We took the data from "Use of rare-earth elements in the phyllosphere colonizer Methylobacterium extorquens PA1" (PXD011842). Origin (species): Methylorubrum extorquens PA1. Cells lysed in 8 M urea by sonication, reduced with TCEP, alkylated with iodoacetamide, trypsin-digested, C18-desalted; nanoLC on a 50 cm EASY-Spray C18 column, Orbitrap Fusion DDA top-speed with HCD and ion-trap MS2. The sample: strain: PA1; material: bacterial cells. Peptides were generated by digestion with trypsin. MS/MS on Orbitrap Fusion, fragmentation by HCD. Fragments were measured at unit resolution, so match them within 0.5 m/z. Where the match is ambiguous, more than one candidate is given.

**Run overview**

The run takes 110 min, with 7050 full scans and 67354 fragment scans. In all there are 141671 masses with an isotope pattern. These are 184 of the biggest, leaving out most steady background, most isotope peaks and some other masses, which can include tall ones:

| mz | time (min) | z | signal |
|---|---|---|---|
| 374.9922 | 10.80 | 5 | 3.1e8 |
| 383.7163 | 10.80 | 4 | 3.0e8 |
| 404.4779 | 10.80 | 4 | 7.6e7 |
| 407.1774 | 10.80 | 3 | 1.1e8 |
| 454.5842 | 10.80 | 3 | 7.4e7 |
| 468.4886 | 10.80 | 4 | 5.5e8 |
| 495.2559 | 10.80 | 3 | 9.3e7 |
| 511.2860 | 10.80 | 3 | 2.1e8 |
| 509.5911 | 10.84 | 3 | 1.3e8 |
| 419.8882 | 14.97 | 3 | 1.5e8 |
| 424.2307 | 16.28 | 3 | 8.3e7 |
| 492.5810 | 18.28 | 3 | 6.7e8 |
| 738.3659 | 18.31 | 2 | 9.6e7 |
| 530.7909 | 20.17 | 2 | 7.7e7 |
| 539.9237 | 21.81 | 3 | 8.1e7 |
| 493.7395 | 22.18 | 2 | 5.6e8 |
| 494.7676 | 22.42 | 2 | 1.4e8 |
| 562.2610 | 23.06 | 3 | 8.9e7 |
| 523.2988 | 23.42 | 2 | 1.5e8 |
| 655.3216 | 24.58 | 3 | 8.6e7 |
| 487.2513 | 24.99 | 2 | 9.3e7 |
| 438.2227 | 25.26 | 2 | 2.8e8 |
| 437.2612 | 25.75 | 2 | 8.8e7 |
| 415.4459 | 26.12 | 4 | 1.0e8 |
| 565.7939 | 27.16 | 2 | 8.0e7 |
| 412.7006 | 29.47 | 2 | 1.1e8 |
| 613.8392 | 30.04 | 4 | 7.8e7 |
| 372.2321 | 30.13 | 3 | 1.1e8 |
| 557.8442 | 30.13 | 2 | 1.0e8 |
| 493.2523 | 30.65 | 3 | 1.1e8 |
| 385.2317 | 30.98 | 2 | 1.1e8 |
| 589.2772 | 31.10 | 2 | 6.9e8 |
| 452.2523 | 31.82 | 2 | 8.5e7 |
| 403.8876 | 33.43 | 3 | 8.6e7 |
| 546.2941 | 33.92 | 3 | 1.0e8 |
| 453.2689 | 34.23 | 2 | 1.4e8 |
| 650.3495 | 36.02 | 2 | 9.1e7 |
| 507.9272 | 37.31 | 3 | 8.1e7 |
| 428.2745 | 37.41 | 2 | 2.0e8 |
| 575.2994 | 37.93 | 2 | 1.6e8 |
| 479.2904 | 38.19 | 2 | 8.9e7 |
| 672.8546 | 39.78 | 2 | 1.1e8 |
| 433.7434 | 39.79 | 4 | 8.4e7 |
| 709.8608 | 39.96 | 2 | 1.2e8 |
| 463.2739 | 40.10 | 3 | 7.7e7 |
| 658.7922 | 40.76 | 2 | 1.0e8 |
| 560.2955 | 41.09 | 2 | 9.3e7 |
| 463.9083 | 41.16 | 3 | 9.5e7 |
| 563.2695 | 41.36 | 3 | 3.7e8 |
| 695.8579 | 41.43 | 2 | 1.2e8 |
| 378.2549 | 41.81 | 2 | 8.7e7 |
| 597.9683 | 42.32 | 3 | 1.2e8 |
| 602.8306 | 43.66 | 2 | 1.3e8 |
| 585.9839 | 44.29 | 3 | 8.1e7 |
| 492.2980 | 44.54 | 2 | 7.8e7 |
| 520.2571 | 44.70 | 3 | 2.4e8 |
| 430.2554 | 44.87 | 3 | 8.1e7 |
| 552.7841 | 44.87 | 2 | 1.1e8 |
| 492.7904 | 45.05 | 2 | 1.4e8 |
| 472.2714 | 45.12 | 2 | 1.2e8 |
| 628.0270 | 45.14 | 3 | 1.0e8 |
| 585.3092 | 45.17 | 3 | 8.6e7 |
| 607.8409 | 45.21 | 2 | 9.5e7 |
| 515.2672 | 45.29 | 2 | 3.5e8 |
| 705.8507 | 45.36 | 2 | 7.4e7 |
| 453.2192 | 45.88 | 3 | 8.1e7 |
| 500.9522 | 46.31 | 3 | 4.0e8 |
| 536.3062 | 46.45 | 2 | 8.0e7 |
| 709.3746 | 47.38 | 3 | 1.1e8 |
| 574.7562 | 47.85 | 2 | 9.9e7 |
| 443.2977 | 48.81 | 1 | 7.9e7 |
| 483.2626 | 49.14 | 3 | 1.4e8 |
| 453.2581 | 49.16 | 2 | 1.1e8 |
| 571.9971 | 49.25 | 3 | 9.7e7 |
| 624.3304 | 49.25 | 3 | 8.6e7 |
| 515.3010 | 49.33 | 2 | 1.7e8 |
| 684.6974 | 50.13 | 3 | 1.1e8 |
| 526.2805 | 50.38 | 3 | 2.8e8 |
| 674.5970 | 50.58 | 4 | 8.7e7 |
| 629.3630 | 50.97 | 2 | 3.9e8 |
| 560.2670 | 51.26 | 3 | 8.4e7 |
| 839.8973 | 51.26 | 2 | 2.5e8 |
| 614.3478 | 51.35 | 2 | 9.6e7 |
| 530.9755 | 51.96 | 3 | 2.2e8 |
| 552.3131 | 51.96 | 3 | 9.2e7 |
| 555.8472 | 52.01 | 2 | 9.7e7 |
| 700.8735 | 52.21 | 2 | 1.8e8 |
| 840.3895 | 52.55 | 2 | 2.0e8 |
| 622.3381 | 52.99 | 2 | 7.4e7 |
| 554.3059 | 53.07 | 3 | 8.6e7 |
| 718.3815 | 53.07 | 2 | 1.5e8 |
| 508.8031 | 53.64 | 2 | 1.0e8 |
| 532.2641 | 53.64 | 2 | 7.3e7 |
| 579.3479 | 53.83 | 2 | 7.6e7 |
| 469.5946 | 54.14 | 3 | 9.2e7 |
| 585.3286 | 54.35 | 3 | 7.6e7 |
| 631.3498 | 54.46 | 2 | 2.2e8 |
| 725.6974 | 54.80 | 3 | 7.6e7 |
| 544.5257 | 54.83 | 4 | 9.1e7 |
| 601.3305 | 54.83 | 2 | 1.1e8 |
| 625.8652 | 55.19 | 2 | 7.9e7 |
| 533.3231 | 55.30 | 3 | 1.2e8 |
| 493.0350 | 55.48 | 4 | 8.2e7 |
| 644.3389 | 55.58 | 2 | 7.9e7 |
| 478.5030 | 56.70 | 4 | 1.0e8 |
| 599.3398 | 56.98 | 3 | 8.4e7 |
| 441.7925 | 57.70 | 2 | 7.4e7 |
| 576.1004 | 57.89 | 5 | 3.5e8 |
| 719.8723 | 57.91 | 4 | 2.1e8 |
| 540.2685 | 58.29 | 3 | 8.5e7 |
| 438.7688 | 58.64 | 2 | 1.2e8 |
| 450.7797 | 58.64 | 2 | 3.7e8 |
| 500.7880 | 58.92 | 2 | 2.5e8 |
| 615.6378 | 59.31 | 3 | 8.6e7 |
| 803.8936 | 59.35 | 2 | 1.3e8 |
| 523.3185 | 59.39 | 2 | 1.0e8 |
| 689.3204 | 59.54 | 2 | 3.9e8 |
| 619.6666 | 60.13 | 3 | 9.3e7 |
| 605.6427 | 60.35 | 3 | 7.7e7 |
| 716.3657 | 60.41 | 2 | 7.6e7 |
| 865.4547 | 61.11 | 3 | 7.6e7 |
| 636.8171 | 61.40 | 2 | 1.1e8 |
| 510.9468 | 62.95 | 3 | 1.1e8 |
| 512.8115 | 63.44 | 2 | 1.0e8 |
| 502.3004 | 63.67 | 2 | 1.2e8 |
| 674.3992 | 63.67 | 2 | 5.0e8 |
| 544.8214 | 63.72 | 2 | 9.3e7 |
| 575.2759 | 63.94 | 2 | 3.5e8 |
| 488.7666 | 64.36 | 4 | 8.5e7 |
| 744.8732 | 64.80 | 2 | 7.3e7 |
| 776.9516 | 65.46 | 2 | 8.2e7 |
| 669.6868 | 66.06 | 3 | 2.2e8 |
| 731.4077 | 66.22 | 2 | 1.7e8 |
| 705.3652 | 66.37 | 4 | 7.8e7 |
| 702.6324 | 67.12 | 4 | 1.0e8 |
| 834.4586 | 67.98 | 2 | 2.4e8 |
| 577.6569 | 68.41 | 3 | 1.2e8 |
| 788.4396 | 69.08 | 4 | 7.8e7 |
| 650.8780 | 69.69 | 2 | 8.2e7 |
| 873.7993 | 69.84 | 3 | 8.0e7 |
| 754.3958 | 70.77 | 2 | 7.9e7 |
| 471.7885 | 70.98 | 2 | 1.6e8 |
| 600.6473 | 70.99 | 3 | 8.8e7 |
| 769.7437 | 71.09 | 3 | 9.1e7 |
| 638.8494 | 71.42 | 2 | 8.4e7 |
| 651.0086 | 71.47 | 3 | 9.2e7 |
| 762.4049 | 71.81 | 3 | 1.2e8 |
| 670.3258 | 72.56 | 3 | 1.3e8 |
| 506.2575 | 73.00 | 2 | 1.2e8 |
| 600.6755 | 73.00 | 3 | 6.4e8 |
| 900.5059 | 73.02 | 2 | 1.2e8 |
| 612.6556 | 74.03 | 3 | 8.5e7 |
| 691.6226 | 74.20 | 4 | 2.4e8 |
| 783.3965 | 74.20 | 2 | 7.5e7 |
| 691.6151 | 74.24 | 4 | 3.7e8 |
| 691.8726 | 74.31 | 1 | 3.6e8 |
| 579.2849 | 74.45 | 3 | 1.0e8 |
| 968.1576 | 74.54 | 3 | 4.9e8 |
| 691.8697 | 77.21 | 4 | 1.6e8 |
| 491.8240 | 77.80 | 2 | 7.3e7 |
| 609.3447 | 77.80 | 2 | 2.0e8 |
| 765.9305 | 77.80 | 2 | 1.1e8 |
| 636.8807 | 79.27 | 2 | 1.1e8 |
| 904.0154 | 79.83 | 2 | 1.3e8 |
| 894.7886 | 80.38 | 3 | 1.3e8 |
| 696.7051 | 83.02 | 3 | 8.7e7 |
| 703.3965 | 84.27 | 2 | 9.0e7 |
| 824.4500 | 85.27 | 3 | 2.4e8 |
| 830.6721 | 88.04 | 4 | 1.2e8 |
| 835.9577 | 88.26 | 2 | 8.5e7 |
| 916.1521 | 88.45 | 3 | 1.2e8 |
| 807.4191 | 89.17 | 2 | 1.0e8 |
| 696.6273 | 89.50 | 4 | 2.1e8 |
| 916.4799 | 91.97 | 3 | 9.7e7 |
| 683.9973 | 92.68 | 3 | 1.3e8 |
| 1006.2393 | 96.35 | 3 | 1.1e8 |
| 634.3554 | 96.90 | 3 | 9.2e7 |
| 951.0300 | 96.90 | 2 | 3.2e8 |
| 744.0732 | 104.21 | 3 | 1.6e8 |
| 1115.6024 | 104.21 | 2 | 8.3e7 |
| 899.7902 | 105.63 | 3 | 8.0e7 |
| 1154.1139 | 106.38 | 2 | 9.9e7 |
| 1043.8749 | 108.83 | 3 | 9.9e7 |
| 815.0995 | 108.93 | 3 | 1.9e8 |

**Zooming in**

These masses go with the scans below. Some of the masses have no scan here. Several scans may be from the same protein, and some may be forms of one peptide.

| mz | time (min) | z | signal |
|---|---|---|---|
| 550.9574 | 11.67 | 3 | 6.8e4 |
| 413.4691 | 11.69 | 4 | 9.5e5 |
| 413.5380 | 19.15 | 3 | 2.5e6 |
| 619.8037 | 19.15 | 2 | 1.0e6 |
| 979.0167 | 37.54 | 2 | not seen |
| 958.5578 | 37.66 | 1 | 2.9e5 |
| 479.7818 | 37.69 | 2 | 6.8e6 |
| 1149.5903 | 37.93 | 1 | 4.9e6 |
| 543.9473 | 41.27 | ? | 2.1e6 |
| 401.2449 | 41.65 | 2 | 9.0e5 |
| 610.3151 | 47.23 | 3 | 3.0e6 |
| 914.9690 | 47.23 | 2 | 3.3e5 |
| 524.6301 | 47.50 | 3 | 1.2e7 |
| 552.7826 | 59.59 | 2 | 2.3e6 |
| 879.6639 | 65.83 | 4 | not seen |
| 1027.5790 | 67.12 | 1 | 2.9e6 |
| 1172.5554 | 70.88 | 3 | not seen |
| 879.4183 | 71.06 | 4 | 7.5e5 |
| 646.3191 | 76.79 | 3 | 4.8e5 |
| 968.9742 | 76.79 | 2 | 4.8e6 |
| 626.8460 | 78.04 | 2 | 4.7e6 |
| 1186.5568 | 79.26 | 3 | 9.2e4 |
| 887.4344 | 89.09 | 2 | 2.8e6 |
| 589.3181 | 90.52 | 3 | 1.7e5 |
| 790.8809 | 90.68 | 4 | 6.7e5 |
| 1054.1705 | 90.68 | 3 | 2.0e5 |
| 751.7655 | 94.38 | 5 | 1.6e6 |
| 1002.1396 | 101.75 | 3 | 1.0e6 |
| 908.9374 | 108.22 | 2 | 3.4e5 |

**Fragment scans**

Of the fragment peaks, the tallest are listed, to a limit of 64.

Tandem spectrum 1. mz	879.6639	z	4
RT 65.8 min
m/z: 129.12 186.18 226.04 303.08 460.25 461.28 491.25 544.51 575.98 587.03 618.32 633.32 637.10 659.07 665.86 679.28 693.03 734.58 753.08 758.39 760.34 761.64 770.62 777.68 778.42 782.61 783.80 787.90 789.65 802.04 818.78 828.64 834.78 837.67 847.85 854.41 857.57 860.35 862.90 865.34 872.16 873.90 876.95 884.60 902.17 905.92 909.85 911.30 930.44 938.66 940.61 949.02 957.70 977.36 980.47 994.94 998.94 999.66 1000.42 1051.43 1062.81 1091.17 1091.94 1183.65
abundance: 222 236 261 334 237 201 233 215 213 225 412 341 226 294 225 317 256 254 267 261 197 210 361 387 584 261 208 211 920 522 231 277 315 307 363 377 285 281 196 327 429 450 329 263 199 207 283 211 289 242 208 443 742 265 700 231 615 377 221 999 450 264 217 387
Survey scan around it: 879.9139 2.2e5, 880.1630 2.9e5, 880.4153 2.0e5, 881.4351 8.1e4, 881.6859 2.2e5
Interpreted peaks:
ion	m/z
y5	491.25
y7 +GM	679.28
y8 +V	778.42
y9 +S	865.34
y10 +N[Deamidated]	980.47
y11 +A	1051.43
y12 2+ +V	575.98
y17 2+	802.04
b8 2+	460.25
b14 2+	777.68
b18 2+	957.70
b20 2+ +PL	1062.81
b21 2+ +G	1091.17
b22 3+ +Q	770.62
b23 2+ +G	1183.65
b23 3+	789.65
b26 3+ +VAN[Deamidated]	884.60
y8-H2O	760.34
Hits:
#1 TPGHPEYHFTTGVETTTGPLGQGVAN[Deamidated]SVGMAMGGR, 90%
From: Transketolase (Mchl_4964, B7KTA9, Methylorubrum extorquens)

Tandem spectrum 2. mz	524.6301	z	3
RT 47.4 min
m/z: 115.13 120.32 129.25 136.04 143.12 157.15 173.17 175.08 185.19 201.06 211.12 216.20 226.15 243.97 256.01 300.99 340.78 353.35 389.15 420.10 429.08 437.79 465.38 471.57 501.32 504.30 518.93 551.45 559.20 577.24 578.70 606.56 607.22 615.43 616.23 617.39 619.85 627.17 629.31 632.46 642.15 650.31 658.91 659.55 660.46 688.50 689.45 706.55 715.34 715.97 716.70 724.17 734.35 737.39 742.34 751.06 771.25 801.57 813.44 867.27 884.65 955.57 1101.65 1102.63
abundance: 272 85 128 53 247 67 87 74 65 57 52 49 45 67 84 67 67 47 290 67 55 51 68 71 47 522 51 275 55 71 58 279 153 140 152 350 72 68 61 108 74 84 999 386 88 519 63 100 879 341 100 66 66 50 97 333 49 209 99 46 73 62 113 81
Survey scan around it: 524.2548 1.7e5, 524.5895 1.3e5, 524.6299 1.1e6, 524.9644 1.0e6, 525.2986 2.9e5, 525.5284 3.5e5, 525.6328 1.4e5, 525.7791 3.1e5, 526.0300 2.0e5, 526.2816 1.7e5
Interpreted peaks:
ion	m/z
y1 +R	175.08
y3 +TI	389.15
y4 +D	504.30
y5 +I	617.39
y6 +A	688.50
y7 +L	801.57
y8 2+ +K	465.38
y10 +GD	1101.65
y10 2+	551.45
y11 2+ +Q	615.43
y12 2+ +S	658.91
y13 2+ +L	715.34
y14 2+ +A	751.06
b2 +AA	143.12
b9	884.65
b10 +A	955.57
y1-H2O	157.15
y11-H2O 2+	606.56
y13-H2O 2+	706.55
a2	115.13
y6 M+1	689.45
y10 M+1	1102.63
Hits:
#1 AALSQGDKLAIDTIR, 99%
From: Transketolase (Mchl_4964, B7KTA9, Methylorubrum extorquens)

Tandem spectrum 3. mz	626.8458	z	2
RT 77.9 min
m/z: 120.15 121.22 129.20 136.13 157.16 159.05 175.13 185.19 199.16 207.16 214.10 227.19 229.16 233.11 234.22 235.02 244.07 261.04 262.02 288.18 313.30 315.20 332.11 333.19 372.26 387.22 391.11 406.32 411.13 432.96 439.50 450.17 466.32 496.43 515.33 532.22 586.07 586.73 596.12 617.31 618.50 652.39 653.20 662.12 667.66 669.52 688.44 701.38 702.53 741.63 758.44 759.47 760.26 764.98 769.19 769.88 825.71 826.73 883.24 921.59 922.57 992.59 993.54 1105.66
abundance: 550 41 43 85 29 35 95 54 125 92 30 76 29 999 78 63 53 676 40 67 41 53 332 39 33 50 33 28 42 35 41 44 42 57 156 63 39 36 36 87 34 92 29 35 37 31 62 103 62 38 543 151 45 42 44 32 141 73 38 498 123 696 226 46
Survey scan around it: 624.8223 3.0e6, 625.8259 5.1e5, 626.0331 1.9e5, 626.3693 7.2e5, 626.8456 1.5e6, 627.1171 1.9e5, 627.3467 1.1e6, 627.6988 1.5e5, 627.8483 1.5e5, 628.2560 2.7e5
Interpreted peaks:
ion	m/z
y1 +R	175.13
y2 +L	288.18
y3 +V	387.22
y4 +Q	515.33
y5 +W	701.38
y6 +G	758.44
y7 +Y	921.59
y8 +A	992.59
y9 +L	1105.66
b2 +FL	261.04
b3 +A	332.11
y1-H2O	157.16
a2	233.11
imm(Y)	136.13
imm(W)	159.05
y6 M+1	759.47
y7 M+1	922.57
y8 M+1	993.54
Hits:
#1 FLAYGWQVLR, 99%
From: Transketolase (Mchl_4964, B7KTA9, Methylorubrum extorquens)

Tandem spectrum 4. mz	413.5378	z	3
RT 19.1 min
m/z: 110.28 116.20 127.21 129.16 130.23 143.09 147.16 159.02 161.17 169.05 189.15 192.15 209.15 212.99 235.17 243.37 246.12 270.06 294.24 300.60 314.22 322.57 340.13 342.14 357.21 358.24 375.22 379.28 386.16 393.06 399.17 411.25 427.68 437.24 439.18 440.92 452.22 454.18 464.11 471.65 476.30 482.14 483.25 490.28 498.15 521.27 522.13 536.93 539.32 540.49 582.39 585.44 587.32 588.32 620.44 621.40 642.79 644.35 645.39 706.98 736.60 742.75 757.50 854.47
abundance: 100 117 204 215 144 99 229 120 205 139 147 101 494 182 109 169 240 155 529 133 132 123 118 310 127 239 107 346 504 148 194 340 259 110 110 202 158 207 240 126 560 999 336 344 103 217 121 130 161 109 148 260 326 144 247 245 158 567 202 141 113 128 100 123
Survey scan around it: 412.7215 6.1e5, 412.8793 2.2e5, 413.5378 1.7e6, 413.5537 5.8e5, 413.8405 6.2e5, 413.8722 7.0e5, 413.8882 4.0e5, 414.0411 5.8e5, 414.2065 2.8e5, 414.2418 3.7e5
Interpreted peaks:
ion	m/z
y1 +K	147.16
y2 +V	246.12
y3 +E	375.22
y4 +D	490.28
y5 +P	587.32
y5 2+	294.24
y6 +G	644.35
y7 +L	757.50
y7 2+	379.28
b2 +AH	209.15
b4 +SD	411.25
b5 +A	482.14
y1-H2O	129.16
y3-H2O	357.21
y3-NH3	358.24
a5	454.18
b5 M+1	483.25
y5 M+1	588.32
y6 M+1	645.39
Hits:
#1 AHSDALGPDEVK, 99%
From: Transketolase (Mchl_4964, B7KTA9, Methylorubrum extorquens)

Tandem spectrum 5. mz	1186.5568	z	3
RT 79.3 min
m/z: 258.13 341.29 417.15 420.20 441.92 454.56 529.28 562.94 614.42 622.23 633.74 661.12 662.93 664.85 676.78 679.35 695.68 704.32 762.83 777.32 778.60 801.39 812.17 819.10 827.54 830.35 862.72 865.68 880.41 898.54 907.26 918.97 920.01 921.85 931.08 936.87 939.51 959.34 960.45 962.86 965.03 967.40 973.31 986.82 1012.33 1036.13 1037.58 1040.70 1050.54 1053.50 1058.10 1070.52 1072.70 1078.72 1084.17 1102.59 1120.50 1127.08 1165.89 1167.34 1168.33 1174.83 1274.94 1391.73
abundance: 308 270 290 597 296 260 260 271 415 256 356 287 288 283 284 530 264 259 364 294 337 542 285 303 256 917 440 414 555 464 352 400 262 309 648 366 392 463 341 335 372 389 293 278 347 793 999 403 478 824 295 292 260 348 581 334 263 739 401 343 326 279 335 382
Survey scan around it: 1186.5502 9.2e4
Interpreted peaks: no ion series assigned
Hits: not identified

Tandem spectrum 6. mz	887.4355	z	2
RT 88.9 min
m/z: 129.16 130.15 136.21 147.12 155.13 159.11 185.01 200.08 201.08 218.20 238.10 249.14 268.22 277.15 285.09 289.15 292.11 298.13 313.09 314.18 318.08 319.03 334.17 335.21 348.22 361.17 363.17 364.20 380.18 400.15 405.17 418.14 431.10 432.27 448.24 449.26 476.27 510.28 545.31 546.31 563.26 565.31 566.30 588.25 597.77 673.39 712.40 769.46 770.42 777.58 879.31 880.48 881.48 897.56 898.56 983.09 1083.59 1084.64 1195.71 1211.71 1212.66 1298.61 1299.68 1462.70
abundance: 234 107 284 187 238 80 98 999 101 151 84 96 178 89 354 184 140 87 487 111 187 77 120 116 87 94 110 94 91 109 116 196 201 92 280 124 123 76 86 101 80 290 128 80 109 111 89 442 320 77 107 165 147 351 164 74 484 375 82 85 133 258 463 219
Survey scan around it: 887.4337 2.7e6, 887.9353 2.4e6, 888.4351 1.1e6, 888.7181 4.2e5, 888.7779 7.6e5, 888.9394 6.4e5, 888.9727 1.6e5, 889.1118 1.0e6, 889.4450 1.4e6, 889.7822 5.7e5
Interpreted peaks:
ion	m/z
y1 +K	147.12
y2 +A	218.20
y3 +A	289.15
y4 +E	418.14
y5 +F	565.31
y6 +F	712.40
y7 +G	769.46
y8 +Q	897.56
y9 +W	1083.59
y10 +Q	1211.71
y11 +S	1298.61
b2 +GA	129.16
b3 +A	200.08
b4 +L	313.09
b5 +Y	476.27
b6 +S	563.26
y4-H2O	400.15
y8-NH3	880.48
b6-H2O	545.31
b7-H2O	673.39
a4	285.09
a5	448.24
imm(Y)	136.21
imm(W)	159.11
y5 M+1	566.30
y8 M+1	898.56
y9 M+1	1084.64
Hits:
#1 GAALYSQWQGFFEAAK, 99%
From: Transketolase (Mchl_4964, B7KTA9, Methylorubrum extorquens)

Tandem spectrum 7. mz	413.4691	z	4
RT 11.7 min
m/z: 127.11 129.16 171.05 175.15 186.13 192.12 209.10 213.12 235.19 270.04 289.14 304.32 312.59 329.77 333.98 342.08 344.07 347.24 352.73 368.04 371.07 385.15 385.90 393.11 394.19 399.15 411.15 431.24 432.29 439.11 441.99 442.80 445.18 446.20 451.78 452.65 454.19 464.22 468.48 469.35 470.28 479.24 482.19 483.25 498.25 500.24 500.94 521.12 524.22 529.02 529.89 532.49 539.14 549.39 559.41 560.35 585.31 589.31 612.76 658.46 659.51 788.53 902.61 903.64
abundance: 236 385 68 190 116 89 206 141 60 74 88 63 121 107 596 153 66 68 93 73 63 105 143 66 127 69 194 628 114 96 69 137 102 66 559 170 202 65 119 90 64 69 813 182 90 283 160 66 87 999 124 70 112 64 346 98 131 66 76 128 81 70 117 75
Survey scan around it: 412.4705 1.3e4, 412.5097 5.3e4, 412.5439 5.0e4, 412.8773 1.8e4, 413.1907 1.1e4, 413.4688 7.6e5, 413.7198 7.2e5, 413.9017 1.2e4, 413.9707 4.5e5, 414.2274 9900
Compared with scan 4, the neutral mass is about 412.26 Da heavier. Shared peaks include that scan's b2, b4 and b5. Shifted by that mass, divided by the ion's charge: that scan's y1 to 559.41 (y5 here), y2 to 658.46 (y6 here), y4 to 902.61 (y8 here), y5 2+ to 500.24 (y9 2+ here), y7 2+ to 585.31 (y11 2+ here).
Interpreted peaks:
ion	m/z
y1 +R	175.15
y4 +GAK	431.24
y5 +K	559.41
y6 +V	658.46
y6 2+	329.77
y8 +DE	902.61
y8 2+	451.78
y9 2+ +P	500.24
y9 3+	333.98
y10 2+ +G	529.02
y11 2+ +L	585.31
b2 +AH	209.10
b4 +SD	411.15
b5 +A	482.19
b4-H2O	393.11
b5-H2O	464.22
a5	454.19
y4 M+1	432.29
b5 M+1	483.25
y5 M+1	560.35
y8 M+1	903.64
Hits:
#1 AHSDALGPDEVKGAKR, 99%
From: Transketolase (Mchl_4964, B7KTA9, Methylorubrum extorquens)

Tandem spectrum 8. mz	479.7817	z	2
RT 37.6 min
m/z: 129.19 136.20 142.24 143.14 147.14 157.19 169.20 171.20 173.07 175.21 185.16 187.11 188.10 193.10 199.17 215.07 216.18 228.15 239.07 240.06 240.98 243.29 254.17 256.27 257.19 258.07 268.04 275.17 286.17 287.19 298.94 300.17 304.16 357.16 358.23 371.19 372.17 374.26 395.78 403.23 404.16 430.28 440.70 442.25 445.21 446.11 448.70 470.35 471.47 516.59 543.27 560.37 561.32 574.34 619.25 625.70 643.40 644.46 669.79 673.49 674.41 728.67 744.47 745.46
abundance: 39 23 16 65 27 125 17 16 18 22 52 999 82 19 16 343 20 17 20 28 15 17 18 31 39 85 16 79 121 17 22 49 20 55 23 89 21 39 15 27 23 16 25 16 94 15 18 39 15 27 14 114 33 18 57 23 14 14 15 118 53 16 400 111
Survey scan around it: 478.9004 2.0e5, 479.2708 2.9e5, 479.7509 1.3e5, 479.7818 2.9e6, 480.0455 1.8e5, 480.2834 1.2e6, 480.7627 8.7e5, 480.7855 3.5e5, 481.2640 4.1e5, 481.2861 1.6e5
Interpreted peaks:
ion	m/z
y1 +K	147.14
y2 +Q	275.17
y3 +V	374.26
y4 +A	445.21
y5 +D	560.37
y6 +I	673.49
y7 +A	744.47
b2 +TL	215.07
b3 +A	286.17
y1-H2O	129.19
y2-H2O	257.19
y3-NH3	357.16
a2	187.11
a4	371.19
y2-NH3 or a3	258.07
y4 M+1	446.11
y5 M+1	561.32
y6 M+1	674.41
y7 M+1	745.46
Hits:
#1 TLAIDAVQK, 99%
From: Transketolase (Mchl_4964, B7KTA9, Methylorubrum extorquens)

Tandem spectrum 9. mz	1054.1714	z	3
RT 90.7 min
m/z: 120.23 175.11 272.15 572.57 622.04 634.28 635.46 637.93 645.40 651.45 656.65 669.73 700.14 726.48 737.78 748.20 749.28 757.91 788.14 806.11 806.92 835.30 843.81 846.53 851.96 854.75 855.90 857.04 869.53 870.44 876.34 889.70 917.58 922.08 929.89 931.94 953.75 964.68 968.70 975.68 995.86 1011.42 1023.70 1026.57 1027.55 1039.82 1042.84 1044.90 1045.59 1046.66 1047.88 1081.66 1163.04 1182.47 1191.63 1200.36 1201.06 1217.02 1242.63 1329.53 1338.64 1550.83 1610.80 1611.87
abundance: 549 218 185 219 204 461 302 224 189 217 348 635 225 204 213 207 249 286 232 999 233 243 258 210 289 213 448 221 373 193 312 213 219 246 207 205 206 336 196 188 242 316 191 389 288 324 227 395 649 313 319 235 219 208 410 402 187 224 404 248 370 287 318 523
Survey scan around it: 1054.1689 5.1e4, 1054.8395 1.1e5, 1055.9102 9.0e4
Interpreted peaks:
ion	m/z
y1 +R	175.11
y6	645.40
y9 +TFA	964.68
y11 +YD	1242.63
y11 2+	622.04
y13 2+ +GV	700.14
y15 +PD	1610.80
y15 2+	806.11
y16 2+ +V	855.90
b5	634.28
b10	1191.63
b11 +F	1338.64
b11 2+	669.73
b12 2+ +L	726.48
b13 +V	1550.83
y8-NH3 or y16-H2O 2+	846.53
imm(F)	120.23
Hits:
#1 RAYGWPEDSEFLVPDGVYDTFADGIGKR, 90%
From: Transketolase (Mchl_4964, B7KTA9, Methylorubrum extorquens)

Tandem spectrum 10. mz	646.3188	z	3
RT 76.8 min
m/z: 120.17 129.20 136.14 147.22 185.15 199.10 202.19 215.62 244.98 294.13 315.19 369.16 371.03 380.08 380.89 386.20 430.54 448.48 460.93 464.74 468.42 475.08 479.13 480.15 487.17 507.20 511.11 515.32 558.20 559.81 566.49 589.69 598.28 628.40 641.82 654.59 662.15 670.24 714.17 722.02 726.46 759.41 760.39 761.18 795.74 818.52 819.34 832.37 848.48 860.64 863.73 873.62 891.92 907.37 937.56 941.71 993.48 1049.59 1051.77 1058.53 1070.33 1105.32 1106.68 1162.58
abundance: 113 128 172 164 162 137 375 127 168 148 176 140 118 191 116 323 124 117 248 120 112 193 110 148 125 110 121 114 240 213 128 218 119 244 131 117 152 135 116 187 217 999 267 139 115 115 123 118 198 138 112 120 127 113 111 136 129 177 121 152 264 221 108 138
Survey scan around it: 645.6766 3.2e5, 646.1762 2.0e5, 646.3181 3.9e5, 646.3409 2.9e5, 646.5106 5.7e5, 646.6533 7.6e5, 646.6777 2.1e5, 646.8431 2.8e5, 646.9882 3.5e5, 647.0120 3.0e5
Interpreted peaks:
ion	m/z
y4	386.20
y5 +E	515.32
y7 +PF	759.41
b2 +SN	202.19
b3 +L	315.19
imm(F)	120.17
y7 M+1	760.39
Hits:
#1 SNLTFEGAGSLTPFEPGGR, 99%
From: Transketolase (Mchl_4964, B7KTA9, Methylorubrum extorquens)

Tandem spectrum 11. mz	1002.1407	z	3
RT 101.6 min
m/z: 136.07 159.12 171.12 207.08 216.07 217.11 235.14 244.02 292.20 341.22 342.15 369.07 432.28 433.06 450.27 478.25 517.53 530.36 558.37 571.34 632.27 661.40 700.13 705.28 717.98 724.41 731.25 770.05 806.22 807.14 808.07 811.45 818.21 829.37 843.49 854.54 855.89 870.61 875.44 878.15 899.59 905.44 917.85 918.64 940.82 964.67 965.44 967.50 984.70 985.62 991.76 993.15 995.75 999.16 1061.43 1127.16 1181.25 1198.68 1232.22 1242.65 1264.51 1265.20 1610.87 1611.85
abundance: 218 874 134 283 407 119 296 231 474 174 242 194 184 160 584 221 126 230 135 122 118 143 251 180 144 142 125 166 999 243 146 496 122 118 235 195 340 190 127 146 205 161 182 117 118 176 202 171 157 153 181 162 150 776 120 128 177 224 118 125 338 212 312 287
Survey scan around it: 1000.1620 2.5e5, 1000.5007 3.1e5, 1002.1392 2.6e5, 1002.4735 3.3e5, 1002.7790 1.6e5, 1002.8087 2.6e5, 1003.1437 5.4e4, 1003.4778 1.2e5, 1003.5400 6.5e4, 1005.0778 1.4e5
Against scan 9, this peptide measures about 156.09 Da lighter. Shared peaks include scan 9's y9, y11, y13 2+, y15, y15 2+ and y16 2+. Shifted by that mass: that scan's b5 to 478.25 (b4 here).
Interpreted peaks:
ion	m/z
y5	530.36
y8 2+ +FAD	432.28
y9 +T	964.67
y11 +YD	1242.65
y13 2+ +GV	700.13
y15 +PD	1610.87
y15 2+	806.22
y16 2+ +V	855.89
y23 2+	1264.51
y24 3+ +W	905.44
b2 +AY	235.14
b3 +G	292.20
b4 +W	478.25
a2	207.08
a4	450.27
imm(Y)	136.07
imm(W)	159.12
y15 M+1	1611.85
Hits:
#1 AYGWPEDSEFLVPDGVYDTFADGIGKR, 90%
From: Transketolase (Mchl_4964, B7KTA9, Methylorubrum extorquens)

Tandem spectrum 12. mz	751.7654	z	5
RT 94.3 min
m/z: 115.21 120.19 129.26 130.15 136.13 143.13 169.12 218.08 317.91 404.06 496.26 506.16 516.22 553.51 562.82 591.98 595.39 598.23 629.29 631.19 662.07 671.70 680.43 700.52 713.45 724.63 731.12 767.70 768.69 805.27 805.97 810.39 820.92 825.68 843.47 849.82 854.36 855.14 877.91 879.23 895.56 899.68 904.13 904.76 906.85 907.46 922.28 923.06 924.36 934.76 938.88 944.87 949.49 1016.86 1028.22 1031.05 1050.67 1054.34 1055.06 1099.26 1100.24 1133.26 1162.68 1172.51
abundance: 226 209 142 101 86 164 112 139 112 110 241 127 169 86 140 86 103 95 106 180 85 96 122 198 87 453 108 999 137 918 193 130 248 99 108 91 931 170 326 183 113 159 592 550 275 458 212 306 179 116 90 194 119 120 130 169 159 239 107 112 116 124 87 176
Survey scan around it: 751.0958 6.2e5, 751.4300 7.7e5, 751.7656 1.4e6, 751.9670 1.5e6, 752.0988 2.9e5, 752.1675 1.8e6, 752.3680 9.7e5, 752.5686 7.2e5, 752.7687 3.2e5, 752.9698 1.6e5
Interpreted peaks:
ion	m/z
y2 +AK	218.08
y4 +AD	404.06
y6 +FE	680.43
y19 3+	724.63
y20 3+ +E	767.70
y21 3+ +L	805.27
y22 3+ +F	854.36
y23 3+ +A	877.91
y28 3+	1054.34
b2 +AA	143.13
b6	595.39
b9 +AEE	924.36
b11 2+ +LS	562.82
b12 2+ +A	598.23
b17 2+	899.68
y5-NH3	516.22
b25 3+ or y16 2+	923.06
imm(F)	120.19
Hits:
#1 AADAEHAEELSAFLEGRLPEGWDRDIPVFEADAK, 99%
From: Transketolase (Mchl_4964, B7KTA9, Methylorubrum extorquens)

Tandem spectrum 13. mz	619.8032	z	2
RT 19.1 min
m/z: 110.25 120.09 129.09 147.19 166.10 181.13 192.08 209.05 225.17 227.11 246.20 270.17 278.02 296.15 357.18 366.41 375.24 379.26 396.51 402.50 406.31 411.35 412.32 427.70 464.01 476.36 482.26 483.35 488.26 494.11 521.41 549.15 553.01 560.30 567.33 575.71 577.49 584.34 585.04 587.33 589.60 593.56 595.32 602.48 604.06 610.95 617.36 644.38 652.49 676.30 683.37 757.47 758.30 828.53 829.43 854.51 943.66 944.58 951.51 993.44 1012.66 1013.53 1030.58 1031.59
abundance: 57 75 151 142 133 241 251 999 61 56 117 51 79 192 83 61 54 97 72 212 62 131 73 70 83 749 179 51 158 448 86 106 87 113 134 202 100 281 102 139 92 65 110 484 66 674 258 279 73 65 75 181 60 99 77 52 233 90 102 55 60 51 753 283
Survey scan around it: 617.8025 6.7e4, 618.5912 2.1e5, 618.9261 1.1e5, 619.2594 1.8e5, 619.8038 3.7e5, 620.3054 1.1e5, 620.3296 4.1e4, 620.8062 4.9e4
Same neutral mass as scan 4, in a different charge state and at about the same time. Recurring here: scan 4's b5, y1, y2, y3, y5, y6, y7 and y7 2+.
Interpreted peaks:
ion	m/z
y1 +K	147.19
y2 +V	246.20
y3 +E	375.24
y5 +PD	587.33
y6 +G	644.38
y7 +L	757.47
y7 2+	379.26
y8 +A	828.53
y9 +D	943.66
y10 +S	1030.58
y11 2+ +H	584.34
b2 +AH	209.05
b3 +S	296.15
b4 +D	411.35
b5 +A	482.26
b6 +L	595.32
b7 +G	652.49
b10 +PDE	993.44
y1-H2O	129.09
y3-H2O	357.18
y10-H2O	1012.66
a2	181.13
a6	567.33
precursor-H2O 2+	610.95
imm(H)	110.25
b5 M+1	483.35
y7 M+1	758.30
y9 M+1	944.58
y10 M+1	1031.59
Hits:
#1 AHSDALGPDEVK, 99%
From: Transketolase (Mchl_4964, B7KTA9, Methylorubrum extorquens)

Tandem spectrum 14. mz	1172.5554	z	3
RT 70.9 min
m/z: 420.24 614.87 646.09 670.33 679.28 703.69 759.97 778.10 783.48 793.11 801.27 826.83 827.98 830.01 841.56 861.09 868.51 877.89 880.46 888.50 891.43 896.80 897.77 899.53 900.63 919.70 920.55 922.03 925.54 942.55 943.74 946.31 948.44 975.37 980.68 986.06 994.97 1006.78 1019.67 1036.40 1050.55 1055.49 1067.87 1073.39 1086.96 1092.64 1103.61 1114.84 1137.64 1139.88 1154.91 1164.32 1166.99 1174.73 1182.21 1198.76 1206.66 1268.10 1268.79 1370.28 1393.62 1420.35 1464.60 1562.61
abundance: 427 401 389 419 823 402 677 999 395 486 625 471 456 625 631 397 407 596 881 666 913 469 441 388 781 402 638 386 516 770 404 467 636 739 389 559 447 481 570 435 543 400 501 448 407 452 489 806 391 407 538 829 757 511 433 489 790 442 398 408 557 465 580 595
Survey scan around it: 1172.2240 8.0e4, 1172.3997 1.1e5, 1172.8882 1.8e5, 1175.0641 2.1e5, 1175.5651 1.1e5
Interpreted peaks:
ion	m/z
y4	420.24
y7 +GMA	679.28
y11	1050.55
y13 +GV	1206.66
y17 2+	801.27
y18 2+ +G	830.01
y19 2+ +T	880.46
y25 2+	1174.73
b25 2+ or b11	1268.79
Hits:
#1 TPGHPEYHFTTGVETTTGPLGQGVANSVGMAMGGR picked at isotope +1, 65%
From: Transketolase (Mchl_4964, B7KTA9, Methylorubrum extorquens), if the peptide is right

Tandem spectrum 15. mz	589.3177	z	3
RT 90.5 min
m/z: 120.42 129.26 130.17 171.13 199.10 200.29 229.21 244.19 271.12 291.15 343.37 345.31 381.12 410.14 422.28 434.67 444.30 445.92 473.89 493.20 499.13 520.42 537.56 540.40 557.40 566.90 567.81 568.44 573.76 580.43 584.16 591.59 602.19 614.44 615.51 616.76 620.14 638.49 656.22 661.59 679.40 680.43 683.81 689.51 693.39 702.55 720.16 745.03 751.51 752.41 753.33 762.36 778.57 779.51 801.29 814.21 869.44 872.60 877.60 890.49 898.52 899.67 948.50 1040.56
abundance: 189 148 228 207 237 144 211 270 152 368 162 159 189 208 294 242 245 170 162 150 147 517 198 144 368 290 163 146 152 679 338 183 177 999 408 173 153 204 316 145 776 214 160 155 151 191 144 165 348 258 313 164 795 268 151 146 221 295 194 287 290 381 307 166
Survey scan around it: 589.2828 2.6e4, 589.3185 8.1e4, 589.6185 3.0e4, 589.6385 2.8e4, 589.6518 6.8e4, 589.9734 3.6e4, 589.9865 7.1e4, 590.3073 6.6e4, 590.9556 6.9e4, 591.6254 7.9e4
Interpreted peaks:
ion	m/z
y3 +GLR	345.31
y4 +V	444.30
y5 +L	557.40
y6 +G	614.44
y9 +NGL	898.52
y14 2+	693.39
b3 +[Carbamyl]-EHA	381.12
b6 +MGS	656.22
b8 2+ +IV	434.67
b10 2+ +NG	520.42
y5-NH3	540.40
b14-H2O 2+	702.55
y6 M+1	615.51
Hits:
#1 [Carbamyl]-EHAMGSIVNGLGLVGLR, 35%
From: Transketolase (Mchl_4964, B7KTA9, Methylorubrum extorquens), if the peptide is right

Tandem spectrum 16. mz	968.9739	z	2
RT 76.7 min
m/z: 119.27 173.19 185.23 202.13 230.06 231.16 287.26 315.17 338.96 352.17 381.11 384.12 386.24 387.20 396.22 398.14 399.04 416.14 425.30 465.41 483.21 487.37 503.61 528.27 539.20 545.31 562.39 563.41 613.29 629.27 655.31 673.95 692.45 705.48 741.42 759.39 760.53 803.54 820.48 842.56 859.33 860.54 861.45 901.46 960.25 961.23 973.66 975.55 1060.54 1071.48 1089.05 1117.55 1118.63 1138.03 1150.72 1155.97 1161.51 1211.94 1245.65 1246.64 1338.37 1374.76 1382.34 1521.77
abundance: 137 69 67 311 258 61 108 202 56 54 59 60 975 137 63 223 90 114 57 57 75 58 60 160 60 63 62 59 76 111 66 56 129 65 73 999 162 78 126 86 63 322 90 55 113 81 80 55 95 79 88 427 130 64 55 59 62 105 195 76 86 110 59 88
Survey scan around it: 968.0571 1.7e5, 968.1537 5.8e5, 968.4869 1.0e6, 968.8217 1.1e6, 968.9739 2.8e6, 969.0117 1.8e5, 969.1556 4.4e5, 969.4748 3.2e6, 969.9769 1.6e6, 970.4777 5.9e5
Same neutral mass as scan 10, in a different charge state and at about the same time. Recurring here: scan 10's b2, b3, y4 and y7.
Interpreted peaks:
ion	m/z
y4	386.24
y7 +PFE	759.39
y8 +T	860.54
y9 +L	973.66
y9 2+	487.37
y10 +S	1060.54
y11 +G	1117.55
y13 +GA	1245.65
y14 +E	1374.76
y15 +F	1521.77
b2 +SN	202.13
b3 +L	315.17
b4 +T	416.14
b6 +FE	692.45
b8 +GA	820.48
y7-H2O	741.42
b4-H2O	398.14
b5-H2O	545.31
b9-H2O	859.33
b12-NH3	1161.51
a3	287.26
precursor-H2O 2+	960.25
y4 M+1	387.20
y7 M+1	760.53
y8 M+1	861.45
y11 M+1	1118.63
y13 M+1	1246.64
Hits:
#1 SNLTFEGAGSLTPFEPGGR, 99%
From: Transketolase (Mchl_4964, B7KTA9, Methylorubrum extorquens)

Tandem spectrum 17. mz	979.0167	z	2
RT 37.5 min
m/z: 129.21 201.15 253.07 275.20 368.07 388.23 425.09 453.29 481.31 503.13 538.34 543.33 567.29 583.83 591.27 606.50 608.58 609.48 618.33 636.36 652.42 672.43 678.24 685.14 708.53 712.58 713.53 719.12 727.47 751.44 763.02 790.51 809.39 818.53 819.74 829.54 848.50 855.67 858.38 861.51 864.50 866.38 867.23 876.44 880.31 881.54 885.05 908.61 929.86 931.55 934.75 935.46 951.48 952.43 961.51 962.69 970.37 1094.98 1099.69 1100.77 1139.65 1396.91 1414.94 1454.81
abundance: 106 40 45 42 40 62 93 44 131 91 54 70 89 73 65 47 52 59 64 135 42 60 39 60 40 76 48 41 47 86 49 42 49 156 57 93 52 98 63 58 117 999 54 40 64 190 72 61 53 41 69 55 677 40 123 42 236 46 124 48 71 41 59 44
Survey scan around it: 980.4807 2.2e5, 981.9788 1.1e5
Interpreted peaks:
ion	m/z
y2 +KK	275.20
y3 +I	388.23
y5 +DD	618.33
y7 +SL	818.53
y8 +I	931.55
y10 +PA	1099.69
y14	1414.94
y16 2+ +KD	829.54
b5	543.33
b9	858.38
b12 +PAI	1139.65
b15 +SLD	1454.81
y1-H2O	129.21
y14-H2O	1396.91
precursor-H2O 2+	970.37
y10 M+1	1100.77
Hits:
#1 VAEKDGGNSPAISLDDIKK, 99%
From: Transketolase (Mchl_4964, B7KTA9, Methylorubrum extorquens)

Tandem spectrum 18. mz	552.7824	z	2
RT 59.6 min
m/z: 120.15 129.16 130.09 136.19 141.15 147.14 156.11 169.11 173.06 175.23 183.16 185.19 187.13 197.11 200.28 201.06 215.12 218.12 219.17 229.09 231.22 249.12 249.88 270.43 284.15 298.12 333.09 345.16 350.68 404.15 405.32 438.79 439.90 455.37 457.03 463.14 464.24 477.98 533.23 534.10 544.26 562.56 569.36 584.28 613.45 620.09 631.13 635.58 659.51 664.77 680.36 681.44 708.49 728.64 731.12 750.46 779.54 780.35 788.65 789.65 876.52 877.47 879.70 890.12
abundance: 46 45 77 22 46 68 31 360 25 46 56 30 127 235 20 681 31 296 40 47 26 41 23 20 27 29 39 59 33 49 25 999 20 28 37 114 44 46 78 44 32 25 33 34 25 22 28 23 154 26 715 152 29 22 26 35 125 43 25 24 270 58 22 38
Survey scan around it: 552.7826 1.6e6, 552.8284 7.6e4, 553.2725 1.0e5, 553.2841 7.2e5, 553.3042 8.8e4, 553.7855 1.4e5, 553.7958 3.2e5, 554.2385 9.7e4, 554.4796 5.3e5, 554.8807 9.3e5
Compared with scan 12, this peptide measures about 2650.24 Da lighter. The peaks in common include scan 12's y2, y4 and y6.
Interpreted peaks:
ion	m/z
y1 +K	147.14
y2 +A	218.12
y3 +D	333.09
y4 +A	404.15
y5 +E	533.23
y6 +F	680.36
y7 +V	779.54
y8 +P	876.52
y8 2+	438.79
b2 +DI	229.09
y1-H2O	129.16
y1-NH3	130.09
a2	201.06
a3	298.12
imm(F)	120.15
y6 M+1	681.44
y7 M+1	780.35
y8 M+1	877.47
Hits:
#1 DIPVFEADAK, 99%
From: Transketolase (Mchl_4964, B7KTA9, Methylorubrum extorquens)

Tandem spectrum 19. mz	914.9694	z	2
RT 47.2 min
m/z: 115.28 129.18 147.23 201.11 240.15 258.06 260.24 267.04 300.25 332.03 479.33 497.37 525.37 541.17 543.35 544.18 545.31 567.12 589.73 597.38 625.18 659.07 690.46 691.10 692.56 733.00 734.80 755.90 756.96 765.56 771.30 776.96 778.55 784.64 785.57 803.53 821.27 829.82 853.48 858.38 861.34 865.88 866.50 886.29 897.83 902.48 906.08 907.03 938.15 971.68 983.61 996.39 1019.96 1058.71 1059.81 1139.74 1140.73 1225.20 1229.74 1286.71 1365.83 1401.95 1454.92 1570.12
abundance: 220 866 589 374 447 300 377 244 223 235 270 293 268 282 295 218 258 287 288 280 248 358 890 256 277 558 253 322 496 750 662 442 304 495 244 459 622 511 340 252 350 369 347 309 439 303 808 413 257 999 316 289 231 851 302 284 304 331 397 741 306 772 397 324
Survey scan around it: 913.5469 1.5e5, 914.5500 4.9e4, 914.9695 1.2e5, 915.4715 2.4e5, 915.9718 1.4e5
Against scan 17, this peptide measures about 128.09 Da lighter. The peaks in common include scan 17's b5, b9, b12 and b15. Moved by the same mass: scan 17's y2 to 147.23 (y1 here), y3 to 260.24 (y2 here), y7 to 690.46 (y6 here), y8 to 803.53 (y7 here), y10 to 971.68 (y9 here).
Interpreted peaks:
ion	m/z
y1 +K	147.23
y2 +I	260.24
y6	690.46
y7 +I	803.53
y9 +PA	971.68
y10 +S	1058.71
y12 +GN	1229.74
y13 +G	1286.71
y14 +D	1401.95
y15 2+ +K	765.56
y17 2+ +AE	865.88
b3 +VAE	300.25
b5 +KD	543.35
b9	858.38
b12 +PAI	1139.74
b15 +SLD	1454.92
y1-H2O	129.18
y14-H2O 2+	692.56
b5-H2O	525.37
precursor-H2O 2+	906.08
y10 M+1	1059.81
Hits:
#1 VAEKDGGNSPAISLDDIK, 99%
From: Transketolase (Mchl_4964, B7KTA9, Methylorubrum extorquens)

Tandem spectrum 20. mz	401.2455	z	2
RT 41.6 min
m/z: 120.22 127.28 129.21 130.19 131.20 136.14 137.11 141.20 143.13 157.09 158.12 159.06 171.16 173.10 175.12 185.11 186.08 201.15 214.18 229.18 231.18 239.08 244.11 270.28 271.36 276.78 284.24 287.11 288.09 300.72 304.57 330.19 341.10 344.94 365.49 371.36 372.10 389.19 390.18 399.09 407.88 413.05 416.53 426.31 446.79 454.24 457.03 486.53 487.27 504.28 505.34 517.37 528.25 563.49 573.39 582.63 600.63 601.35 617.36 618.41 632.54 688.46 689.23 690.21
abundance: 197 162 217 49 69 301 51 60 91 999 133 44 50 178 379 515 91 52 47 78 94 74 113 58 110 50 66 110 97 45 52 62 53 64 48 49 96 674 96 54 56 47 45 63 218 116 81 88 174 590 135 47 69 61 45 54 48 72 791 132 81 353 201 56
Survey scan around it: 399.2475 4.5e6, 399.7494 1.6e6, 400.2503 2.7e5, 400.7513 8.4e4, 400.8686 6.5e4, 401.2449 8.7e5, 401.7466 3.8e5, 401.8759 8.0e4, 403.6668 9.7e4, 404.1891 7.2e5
Relative to scan 2, this peptide measures about 770.39 Da lighter. Recurring here: scan 2's y1, y3, y4, y5 and y6. Shifted by that mass: scan 2's b10 to 185.11 (b2 here).
Interpreted peaks:
ion	m/z
y1 +R	175.12
y3 +TI	389.19
y4 +D	504.28
y5 +I	617.36
y6 +A	688.46
b2 +LA	185.11
y4-NH3	487.27
a2	157.09
y3 M+1	390.18
y4 M+1	505.34
y5 M+1	618.41
Hits:
#1 LAIDTIR, 99%
From: Transketolase (Mchl_4964, B7KTA9, Methylorubrum extorquens)

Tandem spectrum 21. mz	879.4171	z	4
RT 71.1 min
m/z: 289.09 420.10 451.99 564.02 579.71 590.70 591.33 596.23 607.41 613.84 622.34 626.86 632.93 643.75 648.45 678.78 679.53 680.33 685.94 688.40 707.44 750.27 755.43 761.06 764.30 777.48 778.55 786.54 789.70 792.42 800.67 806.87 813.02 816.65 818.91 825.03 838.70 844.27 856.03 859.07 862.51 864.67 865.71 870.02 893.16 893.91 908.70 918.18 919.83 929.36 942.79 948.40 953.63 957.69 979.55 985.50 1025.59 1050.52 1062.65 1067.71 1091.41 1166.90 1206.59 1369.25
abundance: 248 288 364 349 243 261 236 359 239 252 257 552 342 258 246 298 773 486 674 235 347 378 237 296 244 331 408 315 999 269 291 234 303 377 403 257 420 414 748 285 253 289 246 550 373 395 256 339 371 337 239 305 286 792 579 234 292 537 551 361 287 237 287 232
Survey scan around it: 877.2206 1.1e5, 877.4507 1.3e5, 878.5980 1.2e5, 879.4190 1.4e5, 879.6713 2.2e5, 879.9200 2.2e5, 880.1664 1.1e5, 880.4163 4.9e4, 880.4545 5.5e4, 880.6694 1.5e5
Relative to scan 1, this peptide measures about 0.99 Da lighter. Shared peaks include that scan's b14 2+, b18 2+, b20 2+, b21 2+, b23 3+, y7 and y8.
Interpreted peaks:
ion	m/z
y3 +GGR	289.09
y4 +M	420.10
y6 +MA	622.34
y7 +G	679.53
y8 +V	778.55
y10 +NS	979.55
y11 +A	1050.52
y13 +GV	1206.59
b14 2+	777.48
b17 2+ +TTT	929.36
b18 2+ +G	957.69
b20 2+ +PL	1062.65
b21 2+ +G	1091.41
b23 3+ +QG	789.70
b27 2+	1369.25
Hits:
#1 TPGHPEYHFTTGVETTTGPLGQGVANSVGMAMGGR, 90%
From: Transketolase (Mchl_4964, B7KTA9, Methylorubrum extorquens)

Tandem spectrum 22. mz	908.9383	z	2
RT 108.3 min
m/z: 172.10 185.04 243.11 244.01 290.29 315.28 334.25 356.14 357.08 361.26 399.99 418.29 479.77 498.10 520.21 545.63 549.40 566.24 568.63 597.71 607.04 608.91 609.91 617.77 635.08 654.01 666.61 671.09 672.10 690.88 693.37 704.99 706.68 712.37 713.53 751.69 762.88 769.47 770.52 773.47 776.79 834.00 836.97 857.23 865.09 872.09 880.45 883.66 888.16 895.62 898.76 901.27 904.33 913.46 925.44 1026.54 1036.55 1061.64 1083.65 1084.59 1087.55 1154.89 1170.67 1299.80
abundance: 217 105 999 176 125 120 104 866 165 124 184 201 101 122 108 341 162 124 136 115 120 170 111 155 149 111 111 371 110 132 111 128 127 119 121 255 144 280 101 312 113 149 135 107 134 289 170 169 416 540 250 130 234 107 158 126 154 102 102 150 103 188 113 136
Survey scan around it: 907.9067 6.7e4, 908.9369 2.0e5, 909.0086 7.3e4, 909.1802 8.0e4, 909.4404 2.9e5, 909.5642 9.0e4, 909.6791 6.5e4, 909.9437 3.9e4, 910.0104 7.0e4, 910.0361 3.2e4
Interpreted peaks:
ion	m/z
y4	418.29
y6 +FF	712.37
y7 +G	769.47
y9 +WQ	1083.65
b2 +[Carbamyl]-GA	172.10
b3 +A	243.11
b4 +L	356.14
y8-NH3	880.45
b10-H2O	1087.55
b4 M+1	357.08
y7 M+1	770.52
Hits:
#1 [Carbamyl]-GAALYSQWQGFFEAAK, 40%
From: Transketolase (Mchl_4964, B7KTA9, Methylorubrum extorquens), if the peptide is right

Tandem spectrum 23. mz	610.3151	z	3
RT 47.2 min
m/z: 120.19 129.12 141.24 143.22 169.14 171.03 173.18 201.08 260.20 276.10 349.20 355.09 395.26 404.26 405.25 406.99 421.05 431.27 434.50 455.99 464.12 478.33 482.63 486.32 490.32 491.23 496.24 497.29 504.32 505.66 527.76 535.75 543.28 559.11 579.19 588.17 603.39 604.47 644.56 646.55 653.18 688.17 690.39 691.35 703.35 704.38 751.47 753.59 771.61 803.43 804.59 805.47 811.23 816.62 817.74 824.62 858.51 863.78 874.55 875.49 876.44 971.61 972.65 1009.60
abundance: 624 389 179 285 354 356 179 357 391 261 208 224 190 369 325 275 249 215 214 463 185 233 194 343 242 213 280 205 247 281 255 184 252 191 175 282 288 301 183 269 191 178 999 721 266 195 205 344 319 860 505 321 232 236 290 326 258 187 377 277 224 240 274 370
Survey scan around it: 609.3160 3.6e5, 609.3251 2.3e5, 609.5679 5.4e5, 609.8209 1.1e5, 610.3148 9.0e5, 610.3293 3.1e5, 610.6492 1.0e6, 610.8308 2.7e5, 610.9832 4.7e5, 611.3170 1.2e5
Same neutral mass as scan 19, in a different charge state and at about the same time. Recurring here: that scan's b5, b9, y2, y6, y7 and y9.
Interpreted peaks:
ion	m/z
y2 +IK	260.20
y4 +DD	490.32
y5 +L	603.39
y6 +S	690.39
y7 +I	803.43
y8 +A	874.55
y9 +P	971.61
y9 2+	486.32
b2 +VA	171.03
b5 +EKD	543.28
b9	858.51
b10 2+ +P	478.33
y1-H2O	129.12
a2	143.22
precursor-H2O 3+	604.47
y7 M+1	804.59
Hits:
#1 VAEKDGGNSPAISLDDIK, 99%
From: Transketolase (Mchl_4964, B7KTA9, Methylorubrum extorquens)

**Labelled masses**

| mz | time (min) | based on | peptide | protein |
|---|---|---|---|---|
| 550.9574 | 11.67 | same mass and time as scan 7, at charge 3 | AHSDALGPDEVKGAKR | Transketolase (B7KTA9) |
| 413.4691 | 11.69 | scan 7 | AHSDALGPDEVKGAKR | Transketolase (B7KTA9) |
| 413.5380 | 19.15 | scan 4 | AHSDALGPDEVK | Transketolase (B7KTA9) |
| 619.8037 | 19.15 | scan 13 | AHSDALGPDEVK | Transketolase (B7KTA9) |
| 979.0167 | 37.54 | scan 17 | VAEKDGGNSPAISLDDIKK | Transketolase (B7KTA9) |
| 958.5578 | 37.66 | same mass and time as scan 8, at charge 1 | TLAIDAVQK | Transketolase (B7KTA9) |
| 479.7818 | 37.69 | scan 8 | TLAIDAVQK | Transketolase (B7KTA9) |
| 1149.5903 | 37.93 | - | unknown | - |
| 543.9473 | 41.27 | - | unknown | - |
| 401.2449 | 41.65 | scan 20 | LAIDTIR | Transketolase (B7KTA9) |
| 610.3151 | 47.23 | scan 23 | VAEKDGGNSPAISLDDIK | Transketolase (B7KTA9) |
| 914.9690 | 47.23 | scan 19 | VAEKDGGNSPAISLDDIK | Transketolase (B7KTA9) |
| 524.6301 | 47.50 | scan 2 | AALSQGDKLAIDTIR | Transketolase (B7KTA9) |
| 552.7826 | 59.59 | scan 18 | DIPVFEADAK | Transketolase (B7KTA9) |
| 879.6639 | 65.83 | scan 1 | TPGHPEYHFTTGVETTTGPLGQGVAN[Deamidated]SVGMAMGGR | Transketolase (B7KTA9) |
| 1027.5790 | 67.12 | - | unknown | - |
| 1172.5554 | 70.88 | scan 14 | TPGHPEYHFTTGVETTTGPLGQGVANSVGMAMGGR picked at isotope +1 (uncertain) | Transketolase (B7KTA9), if the peptide is right |
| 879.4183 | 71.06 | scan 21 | TPGHPEYHFTTGVETTTGPLGQGVANSVGMAMGGR | Transketolase (B7KTA9) |
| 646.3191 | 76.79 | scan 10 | SNLTFEGAGSLTPFEPGGR | Transketolase (B7KTA9) |
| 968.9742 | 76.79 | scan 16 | SNLTFEGAGSLTPFEPGGR | Transketolase (B7KTA9) |
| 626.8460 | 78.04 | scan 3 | FLAYGWQVLR | Transketolase (B7KTA9) |
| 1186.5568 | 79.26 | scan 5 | unknown | - |
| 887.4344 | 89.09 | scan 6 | GAALYSQWQGFFEAAK | Transketolase (B7KTA9) |
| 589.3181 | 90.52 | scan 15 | [Carbamyl]-EHAMGSIVNGLGLVGLR (only a guess) | Transketolase (B7KTA9), if the peptide is right |
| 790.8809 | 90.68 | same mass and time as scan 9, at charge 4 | RAYGWPEDSEFLVPDGVYDTFADGIGKR | Transketolase (B7KTA9) |
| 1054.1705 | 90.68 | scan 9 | RAYGWPEDSEFLVPDGVYDTFADGIGKR | Transketolase (B7KTA9) |
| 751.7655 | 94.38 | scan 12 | AADAEHAEELSAFLEGRLPEGWDRDIPVFEADAK | Transketolase (B7KTA9) |
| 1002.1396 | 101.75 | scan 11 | AYGWPEDSEFLVPDGVYDTFADGIGKR | Transketolase (B7KTA9) |
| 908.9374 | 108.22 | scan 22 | [Carbamyl]-GAALYSQWQGFFEAAK (only a guess) | Transketolase (B7KTA9), if the peptide is right |

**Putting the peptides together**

- Scans 1, 2, 3, 4, 6, 7, 8, 9, 10, 11, 12, 13, 16, 17, 18, 19, 20, 21 and 23: 15 peptides of Transketolase (Mchl_4964, B7KTA9, Methylorubrum extorquens). These scans cover residues 10-33, 92-110, 118-152, 226-235, 281-373 and 408-426 of its 691 residues. Scans 14, 15 and 22 may belong here too.